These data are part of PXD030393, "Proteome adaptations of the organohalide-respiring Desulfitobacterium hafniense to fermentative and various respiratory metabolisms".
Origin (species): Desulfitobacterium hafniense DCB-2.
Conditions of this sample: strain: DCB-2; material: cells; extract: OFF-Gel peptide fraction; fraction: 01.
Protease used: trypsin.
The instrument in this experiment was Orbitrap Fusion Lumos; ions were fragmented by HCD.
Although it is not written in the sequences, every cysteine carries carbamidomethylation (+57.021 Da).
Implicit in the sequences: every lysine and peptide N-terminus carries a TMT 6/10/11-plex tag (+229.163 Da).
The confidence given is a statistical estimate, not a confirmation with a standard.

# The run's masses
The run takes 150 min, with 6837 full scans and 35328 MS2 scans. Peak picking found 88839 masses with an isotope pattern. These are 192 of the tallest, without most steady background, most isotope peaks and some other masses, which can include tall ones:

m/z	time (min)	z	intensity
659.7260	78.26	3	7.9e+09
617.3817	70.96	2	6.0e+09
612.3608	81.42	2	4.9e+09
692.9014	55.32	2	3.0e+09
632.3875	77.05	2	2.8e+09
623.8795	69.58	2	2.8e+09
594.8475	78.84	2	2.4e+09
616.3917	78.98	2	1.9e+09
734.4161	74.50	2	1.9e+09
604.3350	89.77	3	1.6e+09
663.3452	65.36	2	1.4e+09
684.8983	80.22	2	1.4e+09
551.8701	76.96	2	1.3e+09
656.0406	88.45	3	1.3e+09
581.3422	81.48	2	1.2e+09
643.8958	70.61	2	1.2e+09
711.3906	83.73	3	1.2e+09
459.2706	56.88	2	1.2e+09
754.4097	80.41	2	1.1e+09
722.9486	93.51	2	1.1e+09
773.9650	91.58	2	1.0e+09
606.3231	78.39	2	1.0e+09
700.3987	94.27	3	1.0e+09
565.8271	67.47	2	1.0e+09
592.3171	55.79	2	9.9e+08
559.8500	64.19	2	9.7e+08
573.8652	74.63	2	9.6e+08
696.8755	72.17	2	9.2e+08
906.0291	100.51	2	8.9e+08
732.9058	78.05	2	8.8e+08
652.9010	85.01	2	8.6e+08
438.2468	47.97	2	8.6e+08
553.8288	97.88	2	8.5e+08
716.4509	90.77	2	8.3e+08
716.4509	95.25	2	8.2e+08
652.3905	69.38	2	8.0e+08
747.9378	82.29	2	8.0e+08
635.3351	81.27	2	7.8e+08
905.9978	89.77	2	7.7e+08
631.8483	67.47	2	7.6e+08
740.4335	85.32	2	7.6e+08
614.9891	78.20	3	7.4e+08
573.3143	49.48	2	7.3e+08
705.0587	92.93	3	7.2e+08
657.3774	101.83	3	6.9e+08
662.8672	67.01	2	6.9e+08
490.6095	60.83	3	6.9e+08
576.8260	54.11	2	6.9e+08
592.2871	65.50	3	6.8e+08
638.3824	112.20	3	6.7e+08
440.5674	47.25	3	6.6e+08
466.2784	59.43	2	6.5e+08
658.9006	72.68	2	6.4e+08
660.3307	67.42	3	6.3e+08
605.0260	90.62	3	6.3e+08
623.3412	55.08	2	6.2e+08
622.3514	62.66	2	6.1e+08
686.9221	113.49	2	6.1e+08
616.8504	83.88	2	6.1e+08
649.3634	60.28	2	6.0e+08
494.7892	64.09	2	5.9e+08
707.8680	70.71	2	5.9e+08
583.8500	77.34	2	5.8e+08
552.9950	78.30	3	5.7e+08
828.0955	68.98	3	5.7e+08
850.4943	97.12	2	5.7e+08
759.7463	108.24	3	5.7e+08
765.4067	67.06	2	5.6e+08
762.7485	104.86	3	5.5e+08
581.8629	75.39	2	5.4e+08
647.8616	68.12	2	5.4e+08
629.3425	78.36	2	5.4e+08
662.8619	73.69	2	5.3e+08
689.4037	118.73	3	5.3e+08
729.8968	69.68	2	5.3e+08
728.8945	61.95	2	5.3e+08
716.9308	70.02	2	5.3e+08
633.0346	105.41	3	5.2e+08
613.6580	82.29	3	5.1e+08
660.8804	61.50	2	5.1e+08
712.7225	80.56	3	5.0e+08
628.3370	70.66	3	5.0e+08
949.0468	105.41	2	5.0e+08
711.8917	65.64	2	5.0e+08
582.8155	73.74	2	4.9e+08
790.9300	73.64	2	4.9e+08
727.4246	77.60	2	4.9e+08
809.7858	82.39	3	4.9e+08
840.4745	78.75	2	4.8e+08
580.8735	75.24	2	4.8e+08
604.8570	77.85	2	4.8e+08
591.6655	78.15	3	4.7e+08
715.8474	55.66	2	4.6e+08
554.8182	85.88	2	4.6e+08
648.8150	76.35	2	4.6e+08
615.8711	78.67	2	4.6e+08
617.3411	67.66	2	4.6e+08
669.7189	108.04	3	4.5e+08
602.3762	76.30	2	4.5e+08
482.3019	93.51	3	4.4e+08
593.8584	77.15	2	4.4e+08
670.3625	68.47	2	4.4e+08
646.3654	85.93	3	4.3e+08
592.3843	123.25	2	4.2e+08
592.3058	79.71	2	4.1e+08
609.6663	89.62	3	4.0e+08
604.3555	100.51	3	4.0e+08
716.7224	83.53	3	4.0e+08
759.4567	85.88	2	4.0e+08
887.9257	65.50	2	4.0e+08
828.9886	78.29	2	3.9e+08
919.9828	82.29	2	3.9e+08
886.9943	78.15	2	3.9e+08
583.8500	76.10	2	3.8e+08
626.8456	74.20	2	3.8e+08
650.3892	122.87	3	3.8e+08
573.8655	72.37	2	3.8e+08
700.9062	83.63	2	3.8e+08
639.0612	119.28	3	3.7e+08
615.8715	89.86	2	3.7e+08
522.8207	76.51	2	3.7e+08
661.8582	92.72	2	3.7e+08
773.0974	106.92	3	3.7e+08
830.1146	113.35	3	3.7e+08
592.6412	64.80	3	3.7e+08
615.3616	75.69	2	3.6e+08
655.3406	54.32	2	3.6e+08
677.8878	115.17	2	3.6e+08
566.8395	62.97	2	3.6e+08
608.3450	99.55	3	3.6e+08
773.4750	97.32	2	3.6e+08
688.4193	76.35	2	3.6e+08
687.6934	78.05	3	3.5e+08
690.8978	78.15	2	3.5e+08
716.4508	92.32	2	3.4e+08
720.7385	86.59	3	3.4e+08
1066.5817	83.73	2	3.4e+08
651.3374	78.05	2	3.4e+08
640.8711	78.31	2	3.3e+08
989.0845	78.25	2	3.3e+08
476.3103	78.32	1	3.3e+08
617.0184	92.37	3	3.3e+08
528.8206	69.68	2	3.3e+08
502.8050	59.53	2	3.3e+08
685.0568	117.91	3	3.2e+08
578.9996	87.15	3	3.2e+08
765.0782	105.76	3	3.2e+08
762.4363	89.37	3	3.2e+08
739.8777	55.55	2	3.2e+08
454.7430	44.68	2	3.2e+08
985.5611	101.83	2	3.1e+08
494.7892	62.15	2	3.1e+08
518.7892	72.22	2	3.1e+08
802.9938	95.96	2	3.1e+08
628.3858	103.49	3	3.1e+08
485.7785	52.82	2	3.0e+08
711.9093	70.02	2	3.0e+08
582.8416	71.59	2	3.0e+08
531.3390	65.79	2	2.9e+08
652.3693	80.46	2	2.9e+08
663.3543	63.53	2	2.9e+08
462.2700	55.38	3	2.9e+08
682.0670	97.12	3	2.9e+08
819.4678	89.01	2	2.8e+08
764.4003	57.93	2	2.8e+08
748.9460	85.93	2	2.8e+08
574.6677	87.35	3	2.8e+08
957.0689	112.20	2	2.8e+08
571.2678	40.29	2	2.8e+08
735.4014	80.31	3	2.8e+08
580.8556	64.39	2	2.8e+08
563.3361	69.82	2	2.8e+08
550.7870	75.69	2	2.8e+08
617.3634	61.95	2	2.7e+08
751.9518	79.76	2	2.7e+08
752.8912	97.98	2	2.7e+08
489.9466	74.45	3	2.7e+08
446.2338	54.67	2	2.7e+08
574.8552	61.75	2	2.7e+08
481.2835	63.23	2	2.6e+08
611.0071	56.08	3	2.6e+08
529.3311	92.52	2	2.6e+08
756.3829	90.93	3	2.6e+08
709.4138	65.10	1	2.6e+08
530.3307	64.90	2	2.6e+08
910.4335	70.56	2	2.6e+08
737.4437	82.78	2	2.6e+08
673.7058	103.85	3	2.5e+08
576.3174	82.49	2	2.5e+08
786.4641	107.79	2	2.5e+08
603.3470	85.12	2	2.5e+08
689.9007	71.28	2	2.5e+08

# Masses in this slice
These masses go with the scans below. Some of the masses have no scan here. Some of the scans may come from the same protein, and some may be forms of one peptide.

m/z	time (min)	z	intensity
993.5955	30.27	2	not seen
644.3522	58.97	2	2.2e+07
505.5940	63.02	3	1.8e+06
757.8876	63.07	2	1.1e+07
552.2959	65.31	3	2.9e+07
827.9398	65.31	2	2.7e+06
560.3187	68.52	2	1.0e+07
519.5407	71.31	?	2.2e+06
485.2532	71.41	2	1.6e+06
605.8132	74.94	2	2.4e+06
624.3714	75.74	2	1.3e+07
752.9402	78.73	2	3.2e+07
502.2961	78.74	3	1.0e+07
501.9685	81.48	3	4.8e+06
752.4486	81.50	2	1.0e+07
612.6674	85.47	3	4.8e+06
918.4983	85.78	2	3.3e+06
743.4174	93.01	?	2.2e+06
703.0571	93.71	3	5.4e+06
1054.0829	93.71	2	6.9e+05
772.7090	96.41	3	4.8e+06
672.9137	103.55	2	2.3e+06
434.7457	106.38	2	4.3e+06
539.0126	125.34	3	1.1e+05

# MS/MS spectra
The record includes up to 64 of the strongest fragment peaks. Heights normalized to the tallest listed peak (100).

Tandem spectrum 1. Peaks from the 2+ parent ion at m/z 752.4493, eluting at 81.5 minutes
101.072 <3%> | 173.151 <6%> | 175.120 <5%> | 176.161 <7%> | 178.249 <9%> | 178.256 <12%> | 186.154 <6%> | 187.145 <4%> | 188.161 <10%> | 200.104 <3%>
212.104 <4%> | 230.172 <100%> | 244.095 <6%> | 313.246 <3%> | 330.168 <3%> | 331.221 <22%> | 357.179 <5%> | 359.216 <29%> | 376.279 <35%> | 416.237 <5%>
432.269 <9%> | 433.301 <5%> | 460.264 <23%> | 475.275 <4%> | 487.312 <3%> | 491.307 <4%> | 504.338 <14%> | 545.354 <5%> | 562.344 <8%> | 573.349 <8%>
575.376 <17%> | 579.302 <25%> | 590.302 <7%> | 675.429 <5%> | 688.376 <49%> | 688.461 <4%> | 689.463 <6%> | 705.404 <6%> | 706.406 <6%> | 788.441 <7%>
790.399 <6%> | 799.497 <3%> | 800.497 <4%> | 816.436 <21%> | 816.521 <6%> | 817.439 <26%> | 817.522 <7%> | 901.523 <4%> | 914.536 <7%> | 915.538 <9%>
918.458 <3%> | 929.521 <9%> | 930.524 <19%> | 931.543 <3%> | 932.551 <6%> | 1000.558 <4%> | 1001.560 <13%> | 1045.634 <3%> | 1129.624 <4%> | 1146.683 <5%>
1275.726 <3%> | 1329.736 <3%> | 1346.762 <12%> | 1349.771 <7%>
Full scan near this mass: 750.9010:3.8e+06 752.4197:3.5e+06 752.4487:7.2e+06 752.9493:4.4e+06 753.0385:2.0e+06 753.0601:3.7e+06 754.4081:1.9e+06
Proposed peptide: ETLDQLAQK
P(correct): 99%
Protein: Selenocysteine-specific elongation factor (Dhaf_4266, B8FUK1)
Peak identities: immonium Q (101.072), tag ion (230.172), int. TLD (330.168), a1 (331.221), int. LDQ (357.179), b1 (359.216), y1 (376.279), a2 (432.269), b2 (460.264), y2-NH3 (487.312), y2 (504.338), a3 (545.354), b3 (573.349), y3 (575.376), b4 (688.376), y4 (688.461), a5 (788.441), y5-NH3 (799.497), b5 (816.436), y5 (816.521), a6 (901.523), b6 (929.521), y6 (931.543), b7 (1000.558)

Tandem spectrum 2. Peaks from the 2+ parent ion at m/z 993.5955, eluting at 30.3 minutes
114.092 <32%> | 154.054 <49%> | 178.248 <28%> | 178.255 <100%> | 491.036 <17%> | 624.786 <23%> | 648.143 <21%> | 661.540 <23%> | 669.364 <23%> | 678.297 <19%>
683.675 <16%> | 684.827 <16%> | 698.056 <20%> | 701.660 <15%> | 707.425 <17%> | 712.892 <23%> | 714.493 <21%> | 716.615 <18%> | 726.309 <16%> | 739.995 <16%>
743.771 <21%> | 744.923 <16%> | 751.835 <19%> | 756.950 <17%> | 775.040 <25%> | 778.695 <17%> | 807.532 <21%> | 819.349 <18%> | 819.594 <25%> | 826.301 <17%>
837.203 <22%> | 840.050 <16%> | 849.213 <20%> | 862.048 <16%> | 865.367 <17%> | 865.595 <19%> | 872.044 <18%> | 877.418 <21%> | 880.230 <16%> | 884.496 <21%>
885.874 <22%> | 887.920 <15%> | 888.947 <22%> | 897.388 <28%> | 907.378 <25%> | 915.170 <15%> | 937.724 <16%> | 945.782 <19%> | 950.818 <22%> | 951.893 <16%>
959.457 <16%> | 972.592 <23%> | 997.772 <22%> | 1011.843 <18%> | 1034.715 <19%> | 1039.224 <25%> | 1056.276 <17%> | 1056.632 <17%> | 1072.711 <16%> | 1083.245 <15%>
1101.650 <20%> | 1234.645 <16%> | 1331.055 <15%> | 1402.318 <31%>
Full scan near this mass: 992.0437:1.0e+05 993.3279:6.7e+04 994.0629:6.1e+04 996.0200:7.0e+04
Proposed peptide: not identified

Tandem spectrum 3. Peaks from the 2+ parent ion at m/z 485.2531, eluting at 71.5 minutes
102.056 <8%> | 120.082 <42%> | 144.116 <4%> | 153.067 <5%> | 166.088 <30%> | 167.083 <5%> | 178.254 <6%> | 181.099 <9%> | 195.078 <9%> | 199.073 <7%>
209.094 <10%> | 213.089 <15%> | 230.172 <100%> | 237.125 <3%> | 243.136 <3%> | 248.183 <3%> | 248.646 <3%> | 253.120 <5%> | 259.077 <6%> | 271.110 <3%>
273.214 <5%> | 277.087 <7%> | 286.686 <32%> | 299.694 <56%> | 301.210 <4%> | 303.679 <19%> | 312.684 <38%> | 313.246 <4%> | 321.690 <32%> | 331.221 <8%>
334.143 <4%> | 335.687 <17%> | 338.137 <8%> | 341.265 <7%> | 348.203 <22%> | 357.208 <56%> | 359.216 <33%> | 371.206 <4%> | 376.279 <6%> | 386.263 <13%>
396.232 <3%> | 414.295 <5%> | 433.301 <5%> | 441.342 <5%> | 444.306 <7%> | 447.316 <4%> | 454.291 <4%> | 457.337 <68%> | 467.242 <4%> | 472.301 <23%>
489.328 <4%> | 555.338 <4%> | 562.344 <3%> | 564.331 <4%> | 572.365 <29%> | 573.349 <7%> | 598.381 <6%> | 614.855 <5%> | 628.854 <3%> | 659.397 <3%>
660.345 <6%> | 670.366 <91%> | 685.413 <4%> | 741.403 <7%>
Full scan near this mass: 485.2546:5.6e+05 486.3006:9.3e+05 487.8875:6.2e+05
Proposed peptide: unassigned

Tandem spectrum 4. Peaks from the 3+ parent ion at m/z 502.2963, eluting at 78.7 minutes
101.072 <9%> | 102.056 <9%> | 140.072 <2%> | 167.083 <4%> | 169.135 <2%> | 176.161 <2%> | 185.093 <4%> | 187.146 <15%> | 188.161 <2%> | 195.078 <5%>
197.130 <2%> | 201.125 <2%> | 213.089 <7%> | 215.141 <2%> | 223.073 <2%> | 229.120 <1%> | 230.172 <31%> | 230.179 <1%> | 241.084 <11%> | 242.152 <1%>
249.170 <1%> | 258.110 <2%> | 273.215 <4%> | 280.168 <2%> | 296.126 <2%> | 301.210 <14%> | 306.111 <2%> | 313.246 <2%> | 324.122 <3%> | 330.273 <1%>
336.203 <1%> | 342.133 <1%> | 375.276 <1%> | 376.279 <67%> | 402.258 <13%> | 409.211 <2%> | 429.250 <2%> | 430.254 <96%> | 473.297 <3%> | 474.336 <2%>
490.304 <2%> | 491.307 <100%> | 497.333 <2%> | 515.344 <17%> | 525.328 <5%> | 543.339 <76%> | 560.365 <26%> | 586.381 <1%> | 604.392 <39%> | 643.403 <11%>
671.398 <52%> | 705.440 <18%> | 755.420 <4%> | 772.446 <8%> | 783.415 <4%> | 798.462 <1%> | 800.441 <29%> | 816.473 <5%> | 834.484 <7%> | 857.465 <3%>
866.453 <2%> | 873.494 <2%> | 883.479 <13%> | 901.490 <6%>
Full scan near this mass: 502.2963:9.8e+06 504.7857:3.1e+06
Proposed peptide: AELQETLDK
P(correct): 99%
Protein: Selenocysteine-specific elongation factor (Dhaf_4266, B8FUK1)
Peak identities: immonium Q (101.072), immonium E (102.056), int. TL-CO (187.146), int. TL-H2O (197.130), int. LD-CO (201.125), int. TL (215.141), int. LD (229.120), tag ion (230.172), int. LQ (242.152), int. QE (258.110), a1 (273.215), b1 (301.210), y1 (376.279), a2 (402.258), b2 (430.254), y2-H2O (473.297), y2 (491.307), a3 (515.344), b3-H2O (525.328), b3 (543.339), y3-H2O (586.381), y3 (604.392), a4 (643.403), b4 (671.398), y4 (705.440), a5 (772.446), b5-NH3 (783.415), b5 (800.441), y5-H2O (816.473), y5 (834.484), a6 (873.494), b6-H2O (883.479), b6 (901.490)

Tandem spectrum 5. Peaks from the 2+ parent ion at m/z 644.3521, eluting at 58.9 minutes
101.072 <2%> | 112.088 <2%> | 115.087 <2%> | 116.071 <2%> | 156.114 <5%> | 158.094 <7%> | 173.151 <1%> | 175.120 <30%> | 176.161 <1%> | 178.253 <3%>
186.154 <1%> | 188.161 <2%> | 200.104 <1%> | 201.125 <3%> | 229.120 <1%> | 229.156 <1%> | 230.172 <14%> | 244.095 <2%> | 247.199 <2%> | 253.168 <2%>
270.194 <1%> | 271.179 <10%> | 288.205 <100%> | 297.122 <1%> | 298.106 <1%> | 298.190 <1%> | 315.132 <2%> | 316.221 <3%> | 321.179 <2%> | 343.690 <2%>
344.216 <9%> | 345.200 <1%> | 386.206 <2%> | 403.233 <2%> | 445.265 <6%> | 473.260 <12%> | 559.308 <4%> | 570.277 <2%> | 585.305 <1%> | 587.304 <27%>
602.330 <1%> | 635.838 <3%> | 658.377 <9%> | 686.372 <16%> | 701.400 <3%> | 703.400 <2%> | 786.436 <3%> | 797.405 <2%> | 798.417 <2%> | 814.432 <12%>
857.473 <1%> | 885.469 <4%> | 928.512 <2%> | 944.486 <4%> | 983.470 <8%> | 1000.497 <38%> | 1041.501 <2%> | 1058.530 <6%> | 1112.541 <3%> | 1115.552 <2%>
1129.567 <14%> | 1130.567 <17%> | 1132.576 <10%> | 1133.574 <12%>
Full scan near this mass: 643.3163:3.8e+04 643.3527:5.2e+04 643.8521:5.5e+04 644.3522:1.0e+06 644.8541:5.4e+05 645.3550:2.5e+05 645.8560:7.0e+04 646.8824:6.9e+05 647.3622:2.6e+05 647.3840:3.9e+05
Proposed peptide: NENVQADLR
P(correct): 99%
Protein: Uncharacterized protein (Dhaf_0753, B8FW31)
Peak identities: immonium Q (101.072), immonium R-NH3 (112.088), y1-NH3 (158.094), y1 (175.120), int. QA (200.104), int. DL-CO (201.125), int. DL (229.120), tag ion (230.172), int. EN (244.095), y2-H2O (270.194), y2-NH3 (271.179), y2 (288.205), int. QAD (315.132), a1 (316.221), b1 (344.216), y3-NH3 (386.206), y3 (403.233), a2 (445.265), b2 (473.260), a3 (559.308), b3-NH3 (570.277), y5-NH3 (585.305), b3 (587.304), y5 (602.330), p-NH3++ (635.838), a4 (658.377), b4 (686.372), y6 (701.400), a5 (786.436), b5-NH3 (797.405), y7-NH3 (798.417), b5 (814.432), a6 (857.473), b6 (885.469), y8 (944.486), b7-NH3 (983.470), b7 (1000.497)

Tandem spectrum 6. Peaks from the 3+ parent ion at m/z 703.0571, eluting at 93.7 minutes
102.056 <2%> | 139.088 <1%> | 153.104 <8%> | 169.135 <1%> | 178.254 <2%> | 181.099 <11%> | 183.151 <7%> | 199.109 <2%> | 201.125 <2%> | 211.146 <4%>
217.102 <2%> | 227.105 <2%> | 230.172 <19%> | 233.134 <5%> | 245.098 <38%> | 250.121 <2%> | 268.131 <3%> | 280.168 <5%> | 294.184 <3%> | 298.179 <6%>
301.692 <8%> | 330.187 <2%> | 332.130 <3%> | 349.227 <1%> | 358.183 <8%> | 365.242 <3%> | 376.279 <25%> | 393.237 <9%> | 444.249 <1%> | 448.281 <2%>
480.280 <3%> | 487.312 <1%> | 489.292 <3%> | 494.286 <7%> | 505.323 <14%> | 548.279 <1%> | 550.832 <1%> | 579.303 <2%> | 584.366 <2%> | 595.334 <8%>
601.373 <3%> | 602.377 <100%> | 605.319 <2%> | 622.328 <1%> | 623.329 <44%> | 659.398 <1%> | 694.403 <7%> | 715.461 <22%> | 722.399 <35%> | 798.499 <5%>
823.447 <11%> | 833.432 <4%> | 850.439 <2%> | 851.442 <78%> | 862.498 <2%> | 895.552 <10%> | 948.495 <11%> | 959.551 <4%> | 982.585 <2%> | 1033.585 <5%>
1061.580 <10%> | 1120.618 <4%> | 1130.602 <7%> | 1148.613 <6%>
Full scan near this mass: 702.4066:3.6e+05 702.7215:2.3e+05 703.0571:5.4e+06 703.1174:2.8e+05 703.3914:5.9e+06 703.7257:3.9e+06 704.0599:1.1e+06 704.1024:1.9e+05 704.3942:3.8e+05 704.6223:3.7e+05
Proposed peptide: YTEVEPLSPM(+15.99)LPEK
P(correct): 99%
Protein: Uncharacterized protein (Dhaf_0753, B8FW31)
Peak identities: immonium E (102.056), int. PL-CO (183.151), int. EP-CO (199.109), int. LS (201.125), int. PL (211.146), int. PM(+15.99)-CO (217.102), int. EP (227.105), tag ion (230.172), int. PM(+15.99) (245.098), int. PLS-H2O (280.168), int. PLS (298.179), y3++ (301.692), int. SPM(+15.99) (332.130), y4-H2O++ (349.227), int. PM(+15.99)L (358.183), a1 (365.242), y1 (376.279), b1 (393.237), y6-CH4SO++ (448.281), y6++ (480.280), y2-H2O (487.312), b2 (494.286), y2 (505.323), y3-H2O (584.366), a3 (595.334), y3 (602.377), b3-H2O (605.319), b3 (623.329), a4 (694.403), y4 (715.461), b4 (722.399), y5-CH4SO (798.499), a5 (823.447), b5-H2O (833.432), b5 (851.442), y5 (862.498), y6-CH4SO (895.552), b6 (948.495), y6 (959.551), y7-CH4SO (982.585), a7 (1033.585), b7 (1061.580), a8 (1120.618), b8-H2O (1130.602), b8 (1148.613)

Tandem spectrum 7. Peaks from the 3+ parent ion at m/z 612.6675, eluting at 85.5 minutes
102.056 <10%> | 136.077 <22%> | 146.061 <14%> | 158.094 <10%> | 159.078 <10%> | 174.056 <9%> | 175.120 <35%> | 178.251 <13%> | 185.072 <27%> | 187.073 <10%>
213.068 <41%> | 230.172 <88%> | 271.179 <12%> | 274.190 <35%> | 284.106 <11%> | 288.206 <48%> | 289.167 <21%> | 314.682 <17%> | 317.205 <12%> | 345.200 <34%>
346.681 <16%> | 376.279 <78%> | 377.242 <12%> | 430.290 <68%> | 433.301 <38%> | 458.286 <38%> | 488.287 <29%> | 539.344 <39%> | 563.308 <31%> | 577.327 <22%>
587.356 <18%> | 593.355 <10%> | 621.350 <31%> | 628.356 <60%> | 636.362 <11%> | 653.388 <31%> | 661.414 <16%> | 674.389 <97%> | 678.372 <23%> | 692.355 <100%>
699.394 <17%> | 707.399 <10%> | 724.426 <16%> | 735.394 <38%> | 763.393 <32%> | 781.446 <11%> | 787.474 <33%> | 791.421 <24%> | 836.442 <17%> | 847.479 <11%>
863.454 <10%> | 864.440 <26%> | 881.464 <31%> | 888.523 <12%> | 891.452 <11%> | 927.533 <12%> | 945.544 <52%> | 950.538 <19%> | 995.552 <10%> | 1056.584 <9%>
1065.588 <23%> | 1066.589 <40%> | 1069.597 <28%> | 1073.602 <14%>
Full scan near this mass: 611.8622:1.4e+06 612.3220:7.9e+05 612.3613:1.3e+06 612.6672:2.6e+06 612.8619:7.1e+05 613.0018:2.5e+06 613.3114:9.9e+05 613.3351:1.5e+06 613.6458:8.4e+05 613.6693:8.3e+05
Proposed peptide: SLM(+15.99)DAQGTISVAEIR
P(correct): 99%
Protein: Selenocysteine-specific elongation factor (Dhaf_4266, B8FUK1)
Peak identities: immonium E (102.056), y1-NH3 (158.094), y1 (175.120), tag ion (230.172), y2-NH3 (271.179), y2 (288.206), b1 (317.205), b2 (430.290), y4 (488.287), b3 (577.327), y5 (587.356), b4-CH4SO (628.356), y6 (674.389), b4 (692.355), b5-CH4SO (699.394), a5 (735.394), b5 (763.393), y7 (787.474), a6 (863.454), y8 (888.523), b6 (891.452), y9-H2O (927.533), y9 (945.544), y10-NH3 (1056.584), y10 (1073.602)
Likely co-fragmented peptide: FADLDGK (2+, m/z 612.36): y1 (376.279), y2 (433.301), b3 (563.308), y4 (661.414), b5 (791.421), y6 (847.479)

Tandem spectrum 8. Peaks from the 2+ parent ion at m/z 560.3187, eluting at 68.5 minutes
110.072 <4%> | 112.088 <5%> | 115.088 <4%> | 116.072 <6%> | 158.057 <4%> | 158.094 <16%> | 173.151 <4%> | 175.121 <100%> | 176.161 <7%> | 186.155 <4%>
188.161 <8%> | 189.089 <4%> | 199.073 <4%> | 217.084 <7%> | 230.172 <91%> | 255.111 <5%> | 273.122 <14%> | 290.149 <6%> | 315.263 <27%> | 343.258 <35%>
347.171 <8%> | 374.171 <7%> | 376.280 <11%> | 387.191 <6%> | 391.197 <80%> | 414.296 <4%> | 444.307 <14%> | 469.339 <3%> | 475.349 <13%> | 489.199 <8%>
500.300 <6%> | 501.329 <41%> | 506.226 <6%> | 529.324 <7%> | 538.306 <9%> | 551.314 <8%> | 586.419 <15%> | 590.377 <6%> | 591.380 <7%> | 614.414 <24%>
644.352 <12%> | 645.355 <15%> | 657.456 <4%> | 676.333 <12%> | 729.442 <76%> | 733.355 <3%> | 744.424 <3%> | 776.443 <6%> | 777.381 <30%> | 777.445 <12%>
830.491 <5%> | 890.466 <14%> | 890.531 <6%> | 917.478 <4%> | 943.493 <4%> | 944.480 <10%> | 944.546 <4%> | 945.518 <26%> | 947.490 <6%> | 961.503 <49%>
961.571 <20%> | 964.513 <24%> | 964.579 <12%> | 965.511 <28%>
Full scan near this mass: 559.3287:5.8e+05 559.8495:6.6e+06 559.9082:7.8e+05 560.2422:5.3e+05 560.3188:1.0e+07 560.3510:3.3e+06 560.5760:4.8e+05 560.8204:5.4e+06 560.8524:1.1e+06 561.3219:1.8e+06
Proposed peptide: LTGIDTDR
P(correct): 99%
Protein: Selenocysteine-specific elongation factor (Dhaf_4266, B8FUK1)
Peak identities: immonium R-NH3 (112.088), y1-NH3 (158.094), y1 (175.121), int. DT-CO (189.089), int. DT-H2O (199.073), int. DT (217.084), tag ion (230.172), y2-NH3 (273.122), y2 (290.149), a1 (315.263), b1 (343.258), y3-NH3 (374.171), int. TGID (387.191), y3 (391.197), b2 (444.307), y4-NH3 (489.199), b3 (501.329), y4 (506.226), p-H2O++ (551.314), a4 (586.419), b4 (614.414), y6 (676.333), b5 (729.442), y7 (777.381), b6 (830.491), b7 (945.518)

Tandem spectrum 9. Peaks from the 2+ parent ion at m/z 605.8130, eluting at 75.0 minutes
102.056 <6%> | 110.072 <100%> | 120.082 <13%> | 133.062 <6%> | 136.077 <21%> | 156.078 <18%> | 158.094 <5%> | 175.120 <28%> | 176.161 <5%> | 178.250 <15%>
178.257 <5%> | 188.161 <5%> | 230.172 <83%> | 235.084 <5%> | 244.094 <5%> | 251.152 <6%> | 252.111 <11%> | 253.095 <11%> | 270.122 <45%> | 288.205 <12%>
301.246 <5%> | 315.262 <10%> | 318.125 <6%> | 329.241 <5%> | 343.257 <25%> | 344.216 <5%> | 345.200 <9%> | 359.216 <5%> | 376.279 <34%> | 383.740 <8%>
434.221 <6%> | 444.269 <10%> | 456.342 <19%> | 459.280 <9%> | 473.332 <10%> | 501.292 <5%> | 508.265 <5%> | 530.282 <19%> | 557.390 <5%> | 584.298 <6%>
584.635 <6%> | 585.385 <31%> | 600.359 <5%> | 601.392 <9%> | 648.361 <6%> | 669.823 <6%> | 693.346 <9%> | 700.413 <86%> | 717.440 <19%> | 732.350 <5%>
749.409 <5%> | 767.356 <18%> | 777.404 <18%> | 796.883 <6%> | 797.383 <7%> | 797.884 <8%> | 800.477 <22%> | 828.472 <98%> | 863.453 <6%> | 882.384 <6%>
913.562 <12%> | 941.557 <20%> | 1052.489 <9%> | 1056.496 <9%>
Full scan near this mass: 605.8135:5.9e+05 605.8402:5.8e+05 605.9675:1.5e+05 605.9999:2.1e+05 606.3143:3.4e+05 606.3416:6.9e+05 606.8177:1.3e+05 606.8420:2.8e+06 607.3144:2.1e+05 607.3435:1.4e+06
Proposed peptide: VDGFEVCR
P(correct): 90%
Protein: Stage 0 sporulation protein A homolog (Dhaf_2286, B8FSV6)
Peak identities: immonium E (102.056), immonium F (120.082), y1-NH3 (158.094), y1 (175.120), tag ion (230.172), a1 (301.246), y2-NH3 (318.125), b1 (329.241), y3 (434.221), b2 (444.269), b3 (501.292), b4 (648.361), a5 (749.409), y6 (767.356), b5 (777.404), y7 (882.384)

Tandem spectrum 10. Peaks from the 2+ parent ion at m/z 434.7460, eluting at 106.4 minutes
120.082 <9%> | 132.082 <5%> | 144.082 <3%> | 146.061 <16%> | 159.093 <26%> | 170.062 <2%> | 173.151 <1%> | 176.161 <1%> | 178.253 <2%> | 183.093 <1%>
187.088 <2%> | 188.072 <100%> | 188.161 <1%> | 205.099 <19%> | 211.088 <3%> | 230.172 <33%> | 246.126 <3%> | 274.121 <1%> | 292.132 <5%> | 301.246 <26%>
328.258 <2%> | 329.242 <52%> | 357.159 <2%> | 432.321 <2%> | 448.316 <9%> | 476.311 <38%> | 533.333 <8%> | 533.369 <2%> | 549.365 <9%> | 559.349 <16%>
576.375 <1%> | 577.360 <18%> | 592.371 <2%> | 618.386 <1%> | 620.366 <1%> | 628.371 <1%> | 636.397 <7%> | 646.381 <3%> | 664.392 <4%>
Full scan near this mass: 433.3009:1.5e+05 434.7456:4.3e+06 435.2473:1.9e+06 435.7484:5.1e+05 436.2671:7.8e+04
Proposed peptide: no reliable match

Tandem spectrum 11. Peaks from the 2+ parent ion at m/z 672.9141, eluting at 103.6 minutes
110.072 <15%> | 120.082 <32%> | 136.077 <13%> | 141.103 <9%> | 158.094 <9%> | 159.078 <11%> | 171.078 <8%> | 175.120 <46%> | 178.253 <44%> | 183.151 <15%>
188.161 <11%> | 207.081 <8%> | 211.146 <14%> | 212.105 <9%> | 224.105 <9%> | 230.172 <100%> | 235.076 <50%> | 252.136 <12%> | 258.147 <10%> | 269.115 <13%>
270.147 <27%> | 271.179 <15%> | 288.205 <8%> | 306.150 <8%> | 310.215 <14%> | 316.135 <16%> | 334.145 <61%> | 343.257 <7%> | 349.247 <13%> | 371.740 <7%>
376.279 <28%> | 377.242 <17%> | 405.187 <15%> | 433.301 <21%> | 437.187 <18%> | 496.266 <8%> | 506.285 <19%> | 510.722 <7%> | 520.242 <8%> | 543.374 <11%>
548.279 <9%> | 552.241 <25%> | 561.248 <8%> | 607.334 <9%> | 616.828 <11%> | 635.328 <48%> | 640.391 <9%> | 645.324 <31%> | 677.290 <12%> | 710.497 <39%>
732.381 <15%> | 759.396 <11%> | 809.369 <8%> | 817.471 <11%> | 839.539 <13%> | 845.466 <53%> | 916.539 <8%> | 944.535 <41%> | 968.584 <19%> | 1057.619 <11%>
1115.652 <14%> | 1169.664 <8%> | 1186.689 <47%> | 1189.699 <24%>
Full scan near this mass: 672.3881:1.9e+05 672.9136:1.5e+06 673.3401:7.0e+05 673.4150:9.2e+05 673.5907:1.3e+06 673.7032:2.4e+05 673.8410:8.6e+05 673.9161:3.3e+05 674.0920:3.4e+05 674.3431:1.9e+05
Proposed peptide: FEEPIVILR
P(correct): 99%
Protein: Selenocysteine-specific elongation factor (Dhaf_4266, B8FUK1)
Peak identities: immonium F (120.082), y1-NH3 (158.094), y1 (175.120), tag ion (230.172), y2-NH3 (271.179), y2 (288.205), int. PIV (310.215), a1 (349.247), b1 (377.242), b2 (506.285), a3 (607.334), b3 (635.328), y6 (710.497), b4 (732.381), a5 (817.471), y7 (839.539), b5 (845.466), a6 (916.539), b6 (944.535), y8 (968.584), b7 (1057.619)

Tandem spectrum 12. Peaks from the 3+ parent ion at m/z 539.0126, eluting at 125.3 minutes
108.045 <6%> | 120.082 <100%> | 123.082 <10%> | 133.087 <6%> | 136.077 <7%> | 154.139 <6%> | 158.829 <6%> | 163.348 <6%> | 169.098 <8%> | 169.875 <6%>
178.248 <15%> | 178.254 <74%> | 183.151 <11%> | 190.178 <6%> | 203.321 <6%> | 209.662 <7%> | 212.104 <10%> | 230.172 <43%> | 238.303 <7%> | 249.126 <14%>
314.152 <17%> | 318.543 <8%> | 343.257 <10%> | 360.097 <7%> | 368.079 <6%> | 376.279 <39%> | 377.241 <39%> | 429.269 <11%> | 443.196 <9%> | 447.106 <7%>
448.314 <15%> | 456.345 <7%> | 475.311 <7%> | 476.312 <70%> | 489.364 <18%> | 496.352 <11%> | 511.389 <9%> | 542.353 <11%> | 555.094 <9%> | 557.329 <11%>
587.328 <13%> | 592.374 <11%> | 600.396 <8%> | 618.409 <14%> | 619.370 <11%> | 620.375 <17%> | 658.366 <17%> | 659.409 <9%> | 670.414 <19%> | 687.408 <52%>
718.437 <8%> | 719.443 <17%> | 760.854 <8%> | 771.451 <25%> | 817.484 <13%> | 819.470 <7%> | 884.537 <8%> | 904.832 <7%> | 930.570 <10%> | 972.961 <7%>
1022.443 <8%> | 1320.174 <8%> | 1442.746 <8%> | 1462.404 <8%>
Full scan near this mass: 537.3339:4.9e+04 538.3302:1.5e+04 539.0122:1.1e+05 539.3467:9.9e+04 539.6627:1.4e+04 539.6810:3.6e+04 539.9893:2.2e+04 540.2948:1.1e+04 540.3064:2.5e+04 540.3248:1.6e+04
Proposed peptide: DIEALLLELK
P(correct): 90%
Protein: site-specific DNA-methyltransferase (adenine-specific) (Dhaf_2617, B8FVD4)
Peak identities: tag ion (230.172), y1 (376.279), y2 (489.364), b3 (587.328), y3-H2O (600.396), y3 (618.409), b4 (658.366), b5 (771.451), b6 (884.537)

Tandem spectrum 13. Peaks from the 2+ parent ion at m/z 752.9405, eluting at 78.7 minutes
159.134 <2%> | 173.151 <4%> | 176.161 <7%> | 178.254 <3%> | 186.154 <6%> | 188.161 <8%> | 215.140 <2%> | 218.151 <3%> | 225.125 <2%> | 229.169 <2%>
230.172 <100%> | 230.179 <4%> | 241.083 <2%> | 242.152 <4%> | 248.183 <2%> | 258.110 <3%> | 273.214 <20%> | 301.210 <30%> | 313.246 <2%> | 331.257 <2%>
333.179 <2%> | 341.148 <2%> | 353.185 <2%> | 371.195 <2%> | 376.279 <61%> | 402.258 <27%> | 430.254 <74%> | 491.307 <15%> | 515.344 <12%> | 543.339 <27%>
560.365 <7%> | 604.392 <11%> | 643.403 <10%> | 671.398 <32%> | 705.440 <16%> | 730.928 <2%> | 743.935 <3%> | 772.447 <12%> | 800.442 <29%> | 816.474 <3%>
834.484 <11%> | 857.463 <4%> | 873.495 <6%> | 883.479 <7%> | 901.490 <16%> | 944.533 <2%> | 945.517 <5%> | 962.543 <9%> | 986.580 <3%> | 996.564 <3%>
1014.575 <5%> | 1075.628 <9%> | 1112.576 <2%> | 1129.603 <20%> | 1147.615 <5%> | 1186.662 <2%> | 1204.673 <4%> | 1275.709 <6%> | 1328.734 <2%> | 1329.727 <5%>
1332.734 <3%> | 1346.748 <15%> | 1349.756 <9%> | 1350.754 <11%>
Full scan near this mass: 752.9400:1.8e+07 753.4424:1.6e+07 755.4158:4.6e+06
The same neutral mass as scan 4, at another charge and at about the same time. Recurring here: scan 4's b4, b5, b6, y1, y2, y3, y4 and y5.
Proposed peptide: AELQETLDK
P(correct): 99%
Protein: Selenocysteine-specific elongation factor (Dhaf_4266, B8FUK1)
Peak identities: int. TL (215.140), tag ion (230.172), int. LQ (242.152), int. QE (258.110), a1 (273.214), b1 (301.210), int. ELQ-H2O (353.185), int. ELQ (371.195), y1 (376.279), a2 (402.258), b2 (430.254), y2 (491.307), a3 (515.344), b3 (543.339), y3 (604.392), a4 (643.403), b4 (671.398), y4 (705.440), p-H2O++ (743.935), a5 (772.447), b5 (800.442), y5-H2O (816.474), y5 (834.484), a6 (873.495), b6-H2O (883.479), b6 (901.490), y6-H2O (944.533), y6-NH3 (945.517), y6 (962.543), a7 (986.580), b7-H2O (996.564), b7 (1014.575), y7 (1075.628), b8-NH3 (1112.576), b8 (1129.603), y8-H2O (1186.662), y8 (1204.673)

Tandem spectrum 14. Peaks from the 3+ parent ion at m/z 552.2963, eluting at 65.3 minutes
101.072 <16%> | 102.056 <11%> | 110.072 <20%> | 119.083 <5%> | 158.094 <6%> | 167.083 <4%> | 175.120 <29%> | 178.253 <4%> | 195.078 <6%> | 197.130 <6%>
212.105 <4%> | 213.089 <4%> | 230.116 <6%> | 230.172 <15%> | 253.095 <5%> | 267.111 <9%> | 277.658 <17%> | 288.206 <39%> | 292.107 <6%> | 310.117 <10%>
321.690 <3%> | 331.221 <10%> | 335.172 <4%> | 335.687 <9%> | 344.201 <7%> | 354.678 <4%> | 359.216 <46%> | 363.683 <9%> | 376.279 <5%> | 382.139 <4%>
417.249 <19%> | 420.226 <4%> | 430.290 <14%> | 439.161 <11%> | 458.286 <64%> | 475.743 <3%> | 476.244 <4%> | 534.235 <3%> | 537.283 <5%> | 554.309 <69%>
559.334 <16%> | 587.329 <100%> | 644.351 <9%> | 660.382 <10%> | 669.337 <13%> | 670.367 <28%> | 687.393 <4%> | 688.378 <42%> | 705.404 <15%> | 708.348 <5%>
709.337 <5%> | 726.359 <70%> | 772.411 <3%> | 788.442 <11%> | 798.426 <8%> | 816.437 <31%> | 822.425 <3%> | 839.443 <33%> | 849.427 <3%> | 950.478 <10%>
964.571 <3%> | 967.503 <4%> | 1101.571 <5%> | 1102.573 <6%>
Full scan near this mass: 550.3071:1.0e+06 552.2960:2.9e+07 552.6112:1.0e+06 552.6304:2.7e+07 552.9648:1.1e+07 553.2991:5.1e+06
Proposed peptide: EVETQLGDHELR
P(correct): 99%
Protein: Uncharacterized protein (Dhaf_0753, B8FW31)
Peak identities: immonium Q (101.072), immonium E (102.056), immonium H (110.072), y1-NH3 (158.094), y1 (175.120), int. TQ-H2O (212.105), int. TQ (230.116), tag ion (230.172), int. DH (253.095), int. HE (267.111), y4++ (277.658), y2 (288.206), int. GDH (310.117), a1 (331.221), y5++ (335.172), y6-H2O++ (354.678), b1 (359.216), y6++ (363.683), int. DHE (382.139), y3 (417.249), y7++ (420.226), a2 (430.290), int. GDHE (439.161), b2 (458.286), y8-NH3++ (475.743), y8-NH3++ M+1 (476.244), y4-NH3 (537.283), y4 (554.309), a3 (559.334), b3 (587.329), a4 (660.382), y5 (669.337), b4-H2O (670.367), b4 (688.378), y6-H2O (708.348), y6-NH3 (709.337), y6 (726.359), a5 (788.442), b5-H2O (798.426), b5 (816.437), y7-NH3 (822.425), y7 (839.443), y8-NH3 (950.478), y8 (967.503), b8 (1101.571), b8 M+1 (1102.573)

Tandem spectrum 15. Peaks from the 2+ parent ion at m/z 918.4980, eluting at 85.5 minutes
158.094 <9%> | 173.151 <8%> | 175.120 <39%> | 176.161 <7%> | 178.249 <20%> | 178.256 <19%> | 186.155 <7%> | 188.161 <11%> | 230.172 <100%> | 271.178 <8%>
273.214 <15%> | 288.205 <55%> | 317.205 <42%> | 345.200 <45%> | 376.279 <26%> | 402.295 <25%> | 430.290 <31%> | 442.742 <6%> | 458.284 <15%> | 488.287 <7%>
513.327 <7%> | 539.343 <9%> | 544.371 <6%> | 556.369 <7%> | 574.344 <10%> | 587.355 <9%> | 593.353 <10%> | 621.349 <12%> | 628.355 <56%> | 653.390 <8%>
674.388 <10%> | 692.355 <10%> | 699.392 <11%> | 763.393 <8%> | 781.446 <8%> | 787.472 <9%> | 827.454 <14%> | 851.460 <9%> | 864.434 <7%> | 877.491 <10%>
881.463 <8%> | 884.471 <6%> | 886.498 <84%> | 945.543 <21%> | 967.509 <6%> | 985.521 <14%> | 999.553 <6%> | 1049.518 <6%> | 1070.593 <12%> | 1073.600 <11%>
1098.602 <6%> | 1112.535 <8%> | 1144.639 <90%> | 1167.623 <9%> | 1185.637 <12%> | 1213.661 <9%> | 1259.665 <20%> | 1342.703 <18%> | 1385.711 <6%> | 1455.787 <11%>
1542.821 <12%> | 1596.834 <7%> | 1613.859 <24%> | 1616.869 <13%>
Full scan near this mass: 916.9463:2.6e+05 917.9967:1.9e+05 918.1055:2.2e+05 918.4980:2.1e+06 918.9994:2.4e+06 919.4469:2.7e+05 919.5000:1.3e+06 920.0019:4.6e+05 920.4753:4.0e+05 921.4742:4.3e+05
The same neutral mass as scan 7, in a different charge state and at about the same time. Recurring here: scan 7's y1, y2, y4, y5, y6, y7, y9 and y10.
Proposed peptide: SLM(+15.99)DAQGTISVAEIR
P(correct): 99%
Protein: Selenocysteine-specific elongation factor (Dhaf_4266, B8FUK1)
Peak identities: y1-NH3 (158.094), y1 (175.120), tag ion (230.172), y2-NH3 (271.178), y2 (288.205), b1 (317.205), a2 (402.295), b2 (430.290), y4 (488.287), b3-CH4SO (513.327), y5 (587.355), b4-CH4SO (628.355), y6 (674.388), b4 (692.355), b5-CH4SO (699.392), b5 (763.393), y7 (787.472), b6-CH4SO (827.454), b7-CH4SO (884.471), p-CH4SO++ (886.498), y9 (945.543), b8-CH4SO (985.521), b8 (1049.518), y10 (1073.600), b9-CH4SO (1098.602), y11 (1144.639), b10-CH4SO (1185.637), y12 (1259.665), y13-CH4SO (1342.703), y14-CH4SO (1455.787)

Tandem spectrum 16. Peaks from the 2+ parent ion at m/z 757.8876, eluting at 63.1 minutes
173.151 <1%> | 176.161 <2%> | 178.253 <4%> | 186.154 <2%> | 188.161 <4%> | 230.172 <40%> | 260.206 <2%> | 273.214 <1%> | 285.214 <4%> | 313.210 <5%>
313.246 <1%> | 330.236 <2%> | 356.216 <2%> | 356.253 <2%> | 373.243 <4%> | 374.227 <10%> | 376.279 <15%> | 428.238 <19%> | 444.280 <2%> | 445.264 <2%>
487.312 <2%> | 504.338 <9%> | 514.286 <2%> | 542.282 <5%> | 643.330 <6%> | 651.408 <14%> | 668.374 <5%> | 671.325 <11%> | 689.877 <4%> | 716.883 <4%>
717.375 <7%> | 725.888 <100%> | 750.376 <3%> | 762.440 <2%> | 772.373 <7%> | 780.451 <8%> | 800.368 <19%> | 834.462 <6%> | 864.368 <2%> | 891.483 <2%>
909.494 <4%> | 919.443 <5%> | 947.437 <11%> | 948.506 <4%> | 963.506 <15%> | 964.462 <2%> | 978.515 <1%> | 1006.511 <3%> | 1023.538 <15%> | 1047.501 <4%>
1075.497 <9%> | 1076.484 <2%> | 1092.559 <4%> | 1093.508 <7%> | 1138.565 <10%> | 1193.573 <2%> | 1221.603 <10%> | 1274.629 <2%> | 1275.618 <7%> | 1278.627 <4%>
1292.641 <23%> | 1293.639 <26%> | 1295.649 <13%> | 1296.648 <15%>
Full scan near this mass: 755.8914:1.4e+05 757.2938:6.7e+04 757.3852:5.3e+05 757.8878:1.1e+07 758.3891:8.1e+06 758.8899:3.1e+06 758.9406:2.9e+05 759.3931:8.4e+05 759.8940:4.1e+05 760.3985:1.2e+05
Proposed peptide: M(+15.99)DNEEFQK
P(correct): 99%
Protein: t-SNARE coiled-coil homology domain-containing protein (Dhaf_2019, B8FRE1)
Peak identities: tag ion (230.172), y1 (376.279), b2-CH4SO (428.238), y2-NH3 (487.312), y2 (504.338), b3-CH4SO (542.282), y3 (651.408), b4-CH4SO (671.325), p-CH4SO++ (725.888), y4-H2O (762.440), y4 (780.451), b5-CH4SO (800.368), b5 (864.368), y5-H2O (891.483), y5 (909.494), b6-CH4SO (947.437), y6-NH3 (1006.511), y6 (1023.538), b7-CH4SO (1075.497), y7 (1138.565)

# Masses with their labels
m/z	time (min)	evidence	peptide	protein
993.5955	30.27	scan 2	unknown	-
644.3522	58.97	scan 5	NENVQADLR	Uncharacterized protein (B8FW31)
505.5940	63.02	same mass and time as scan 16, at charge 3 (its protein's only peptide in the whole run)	M(+15.99)DNEEFQK	t-SNARE coiled-coil homology domain-containing protein (B8FRE1) (rests on one peptide)
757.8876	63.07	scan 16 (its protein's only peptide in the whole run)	M(+15.99)DNEEFQK	t-SNARE coiled-coil homology domain-containing protein (B8FRE1) (rests on one peptide)
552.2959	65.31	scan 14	EVETQLGDHELR	Uncharacterized protein (B8FW31)
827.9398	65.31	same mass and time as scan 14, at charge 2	EVETQLGDHELR	Uncharacterized protein (B8FW31)
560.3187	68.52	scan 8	LTGIDTDR	Selenocysteine-specific elongation factor (B8FUK1)
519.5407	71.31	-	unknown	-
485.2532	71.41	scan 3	unknown	-
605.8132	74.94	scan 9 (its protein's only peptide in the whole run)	VDGFEVCR	Stage 0 sporulation protein A homolog (B8FSV6) (rests on one peptide)
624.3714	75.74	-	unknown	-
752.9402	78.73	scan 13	AELQETLDK	Selenocysteine-specific elongation factor (B8FUK1)
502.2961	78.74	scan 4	AELQETLDK	Selenocysteine-specific elongation factor (B8FUK1)
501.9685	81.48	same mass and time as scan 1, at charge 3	ETLDQLAQK	Selenocysteine-specific elongation factor (B8FUK1)
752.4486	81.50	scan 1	ETLDQLAQK	Selenocysteine-specific elongation factor (B8FUK1)
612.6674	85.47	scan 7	SLM(+15.99)DAQGTISVAEIR	Selenocysteine-specific elongation factor (B8FUK1)
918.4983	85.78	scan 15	SLM(+15.99)DAQGTISVAEIR	Selenocysteine-specific elongation factor (B8FUK1)
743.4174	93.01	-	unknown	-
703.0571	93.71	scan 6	YTEVEPLSPM(+15.99)LPEK	Uncharacterized protein (B8FW31)
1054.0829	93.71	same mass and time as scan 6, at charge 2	YTEVEPLSPM(+15.99)LPEK	Uncharacterized protein (B8FW31)
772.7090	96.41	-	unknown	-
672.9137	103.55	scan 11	FEEPIVILR	Selenocysteine-specific elongation factor (B8FUK1)
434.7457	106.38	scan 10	unknown	-
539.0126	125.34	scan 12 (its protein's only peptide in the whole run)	DIEALLLELK	site-specific DNA-methyltransferase (adenine-specific) (B8FVD4) (rests on one peptide)

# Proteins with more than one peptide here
- Scans 1, 4, 7, 8, 11, 13 and 15: 5 peptides of Selenocysteine-specific elongation factor (Dhaf_4266, B8FUK1). These scans cover residues 23-30, 162-170, 324-332, 408-416 and 584-598 of its 634 residues.
- Scans 5, 6 and 14: 3 peptides of Uncharacterized protein (Dhaf_0753, B8FW31). These scans cover residues 56-67, 71-79 and 148-161 of its 204 residues.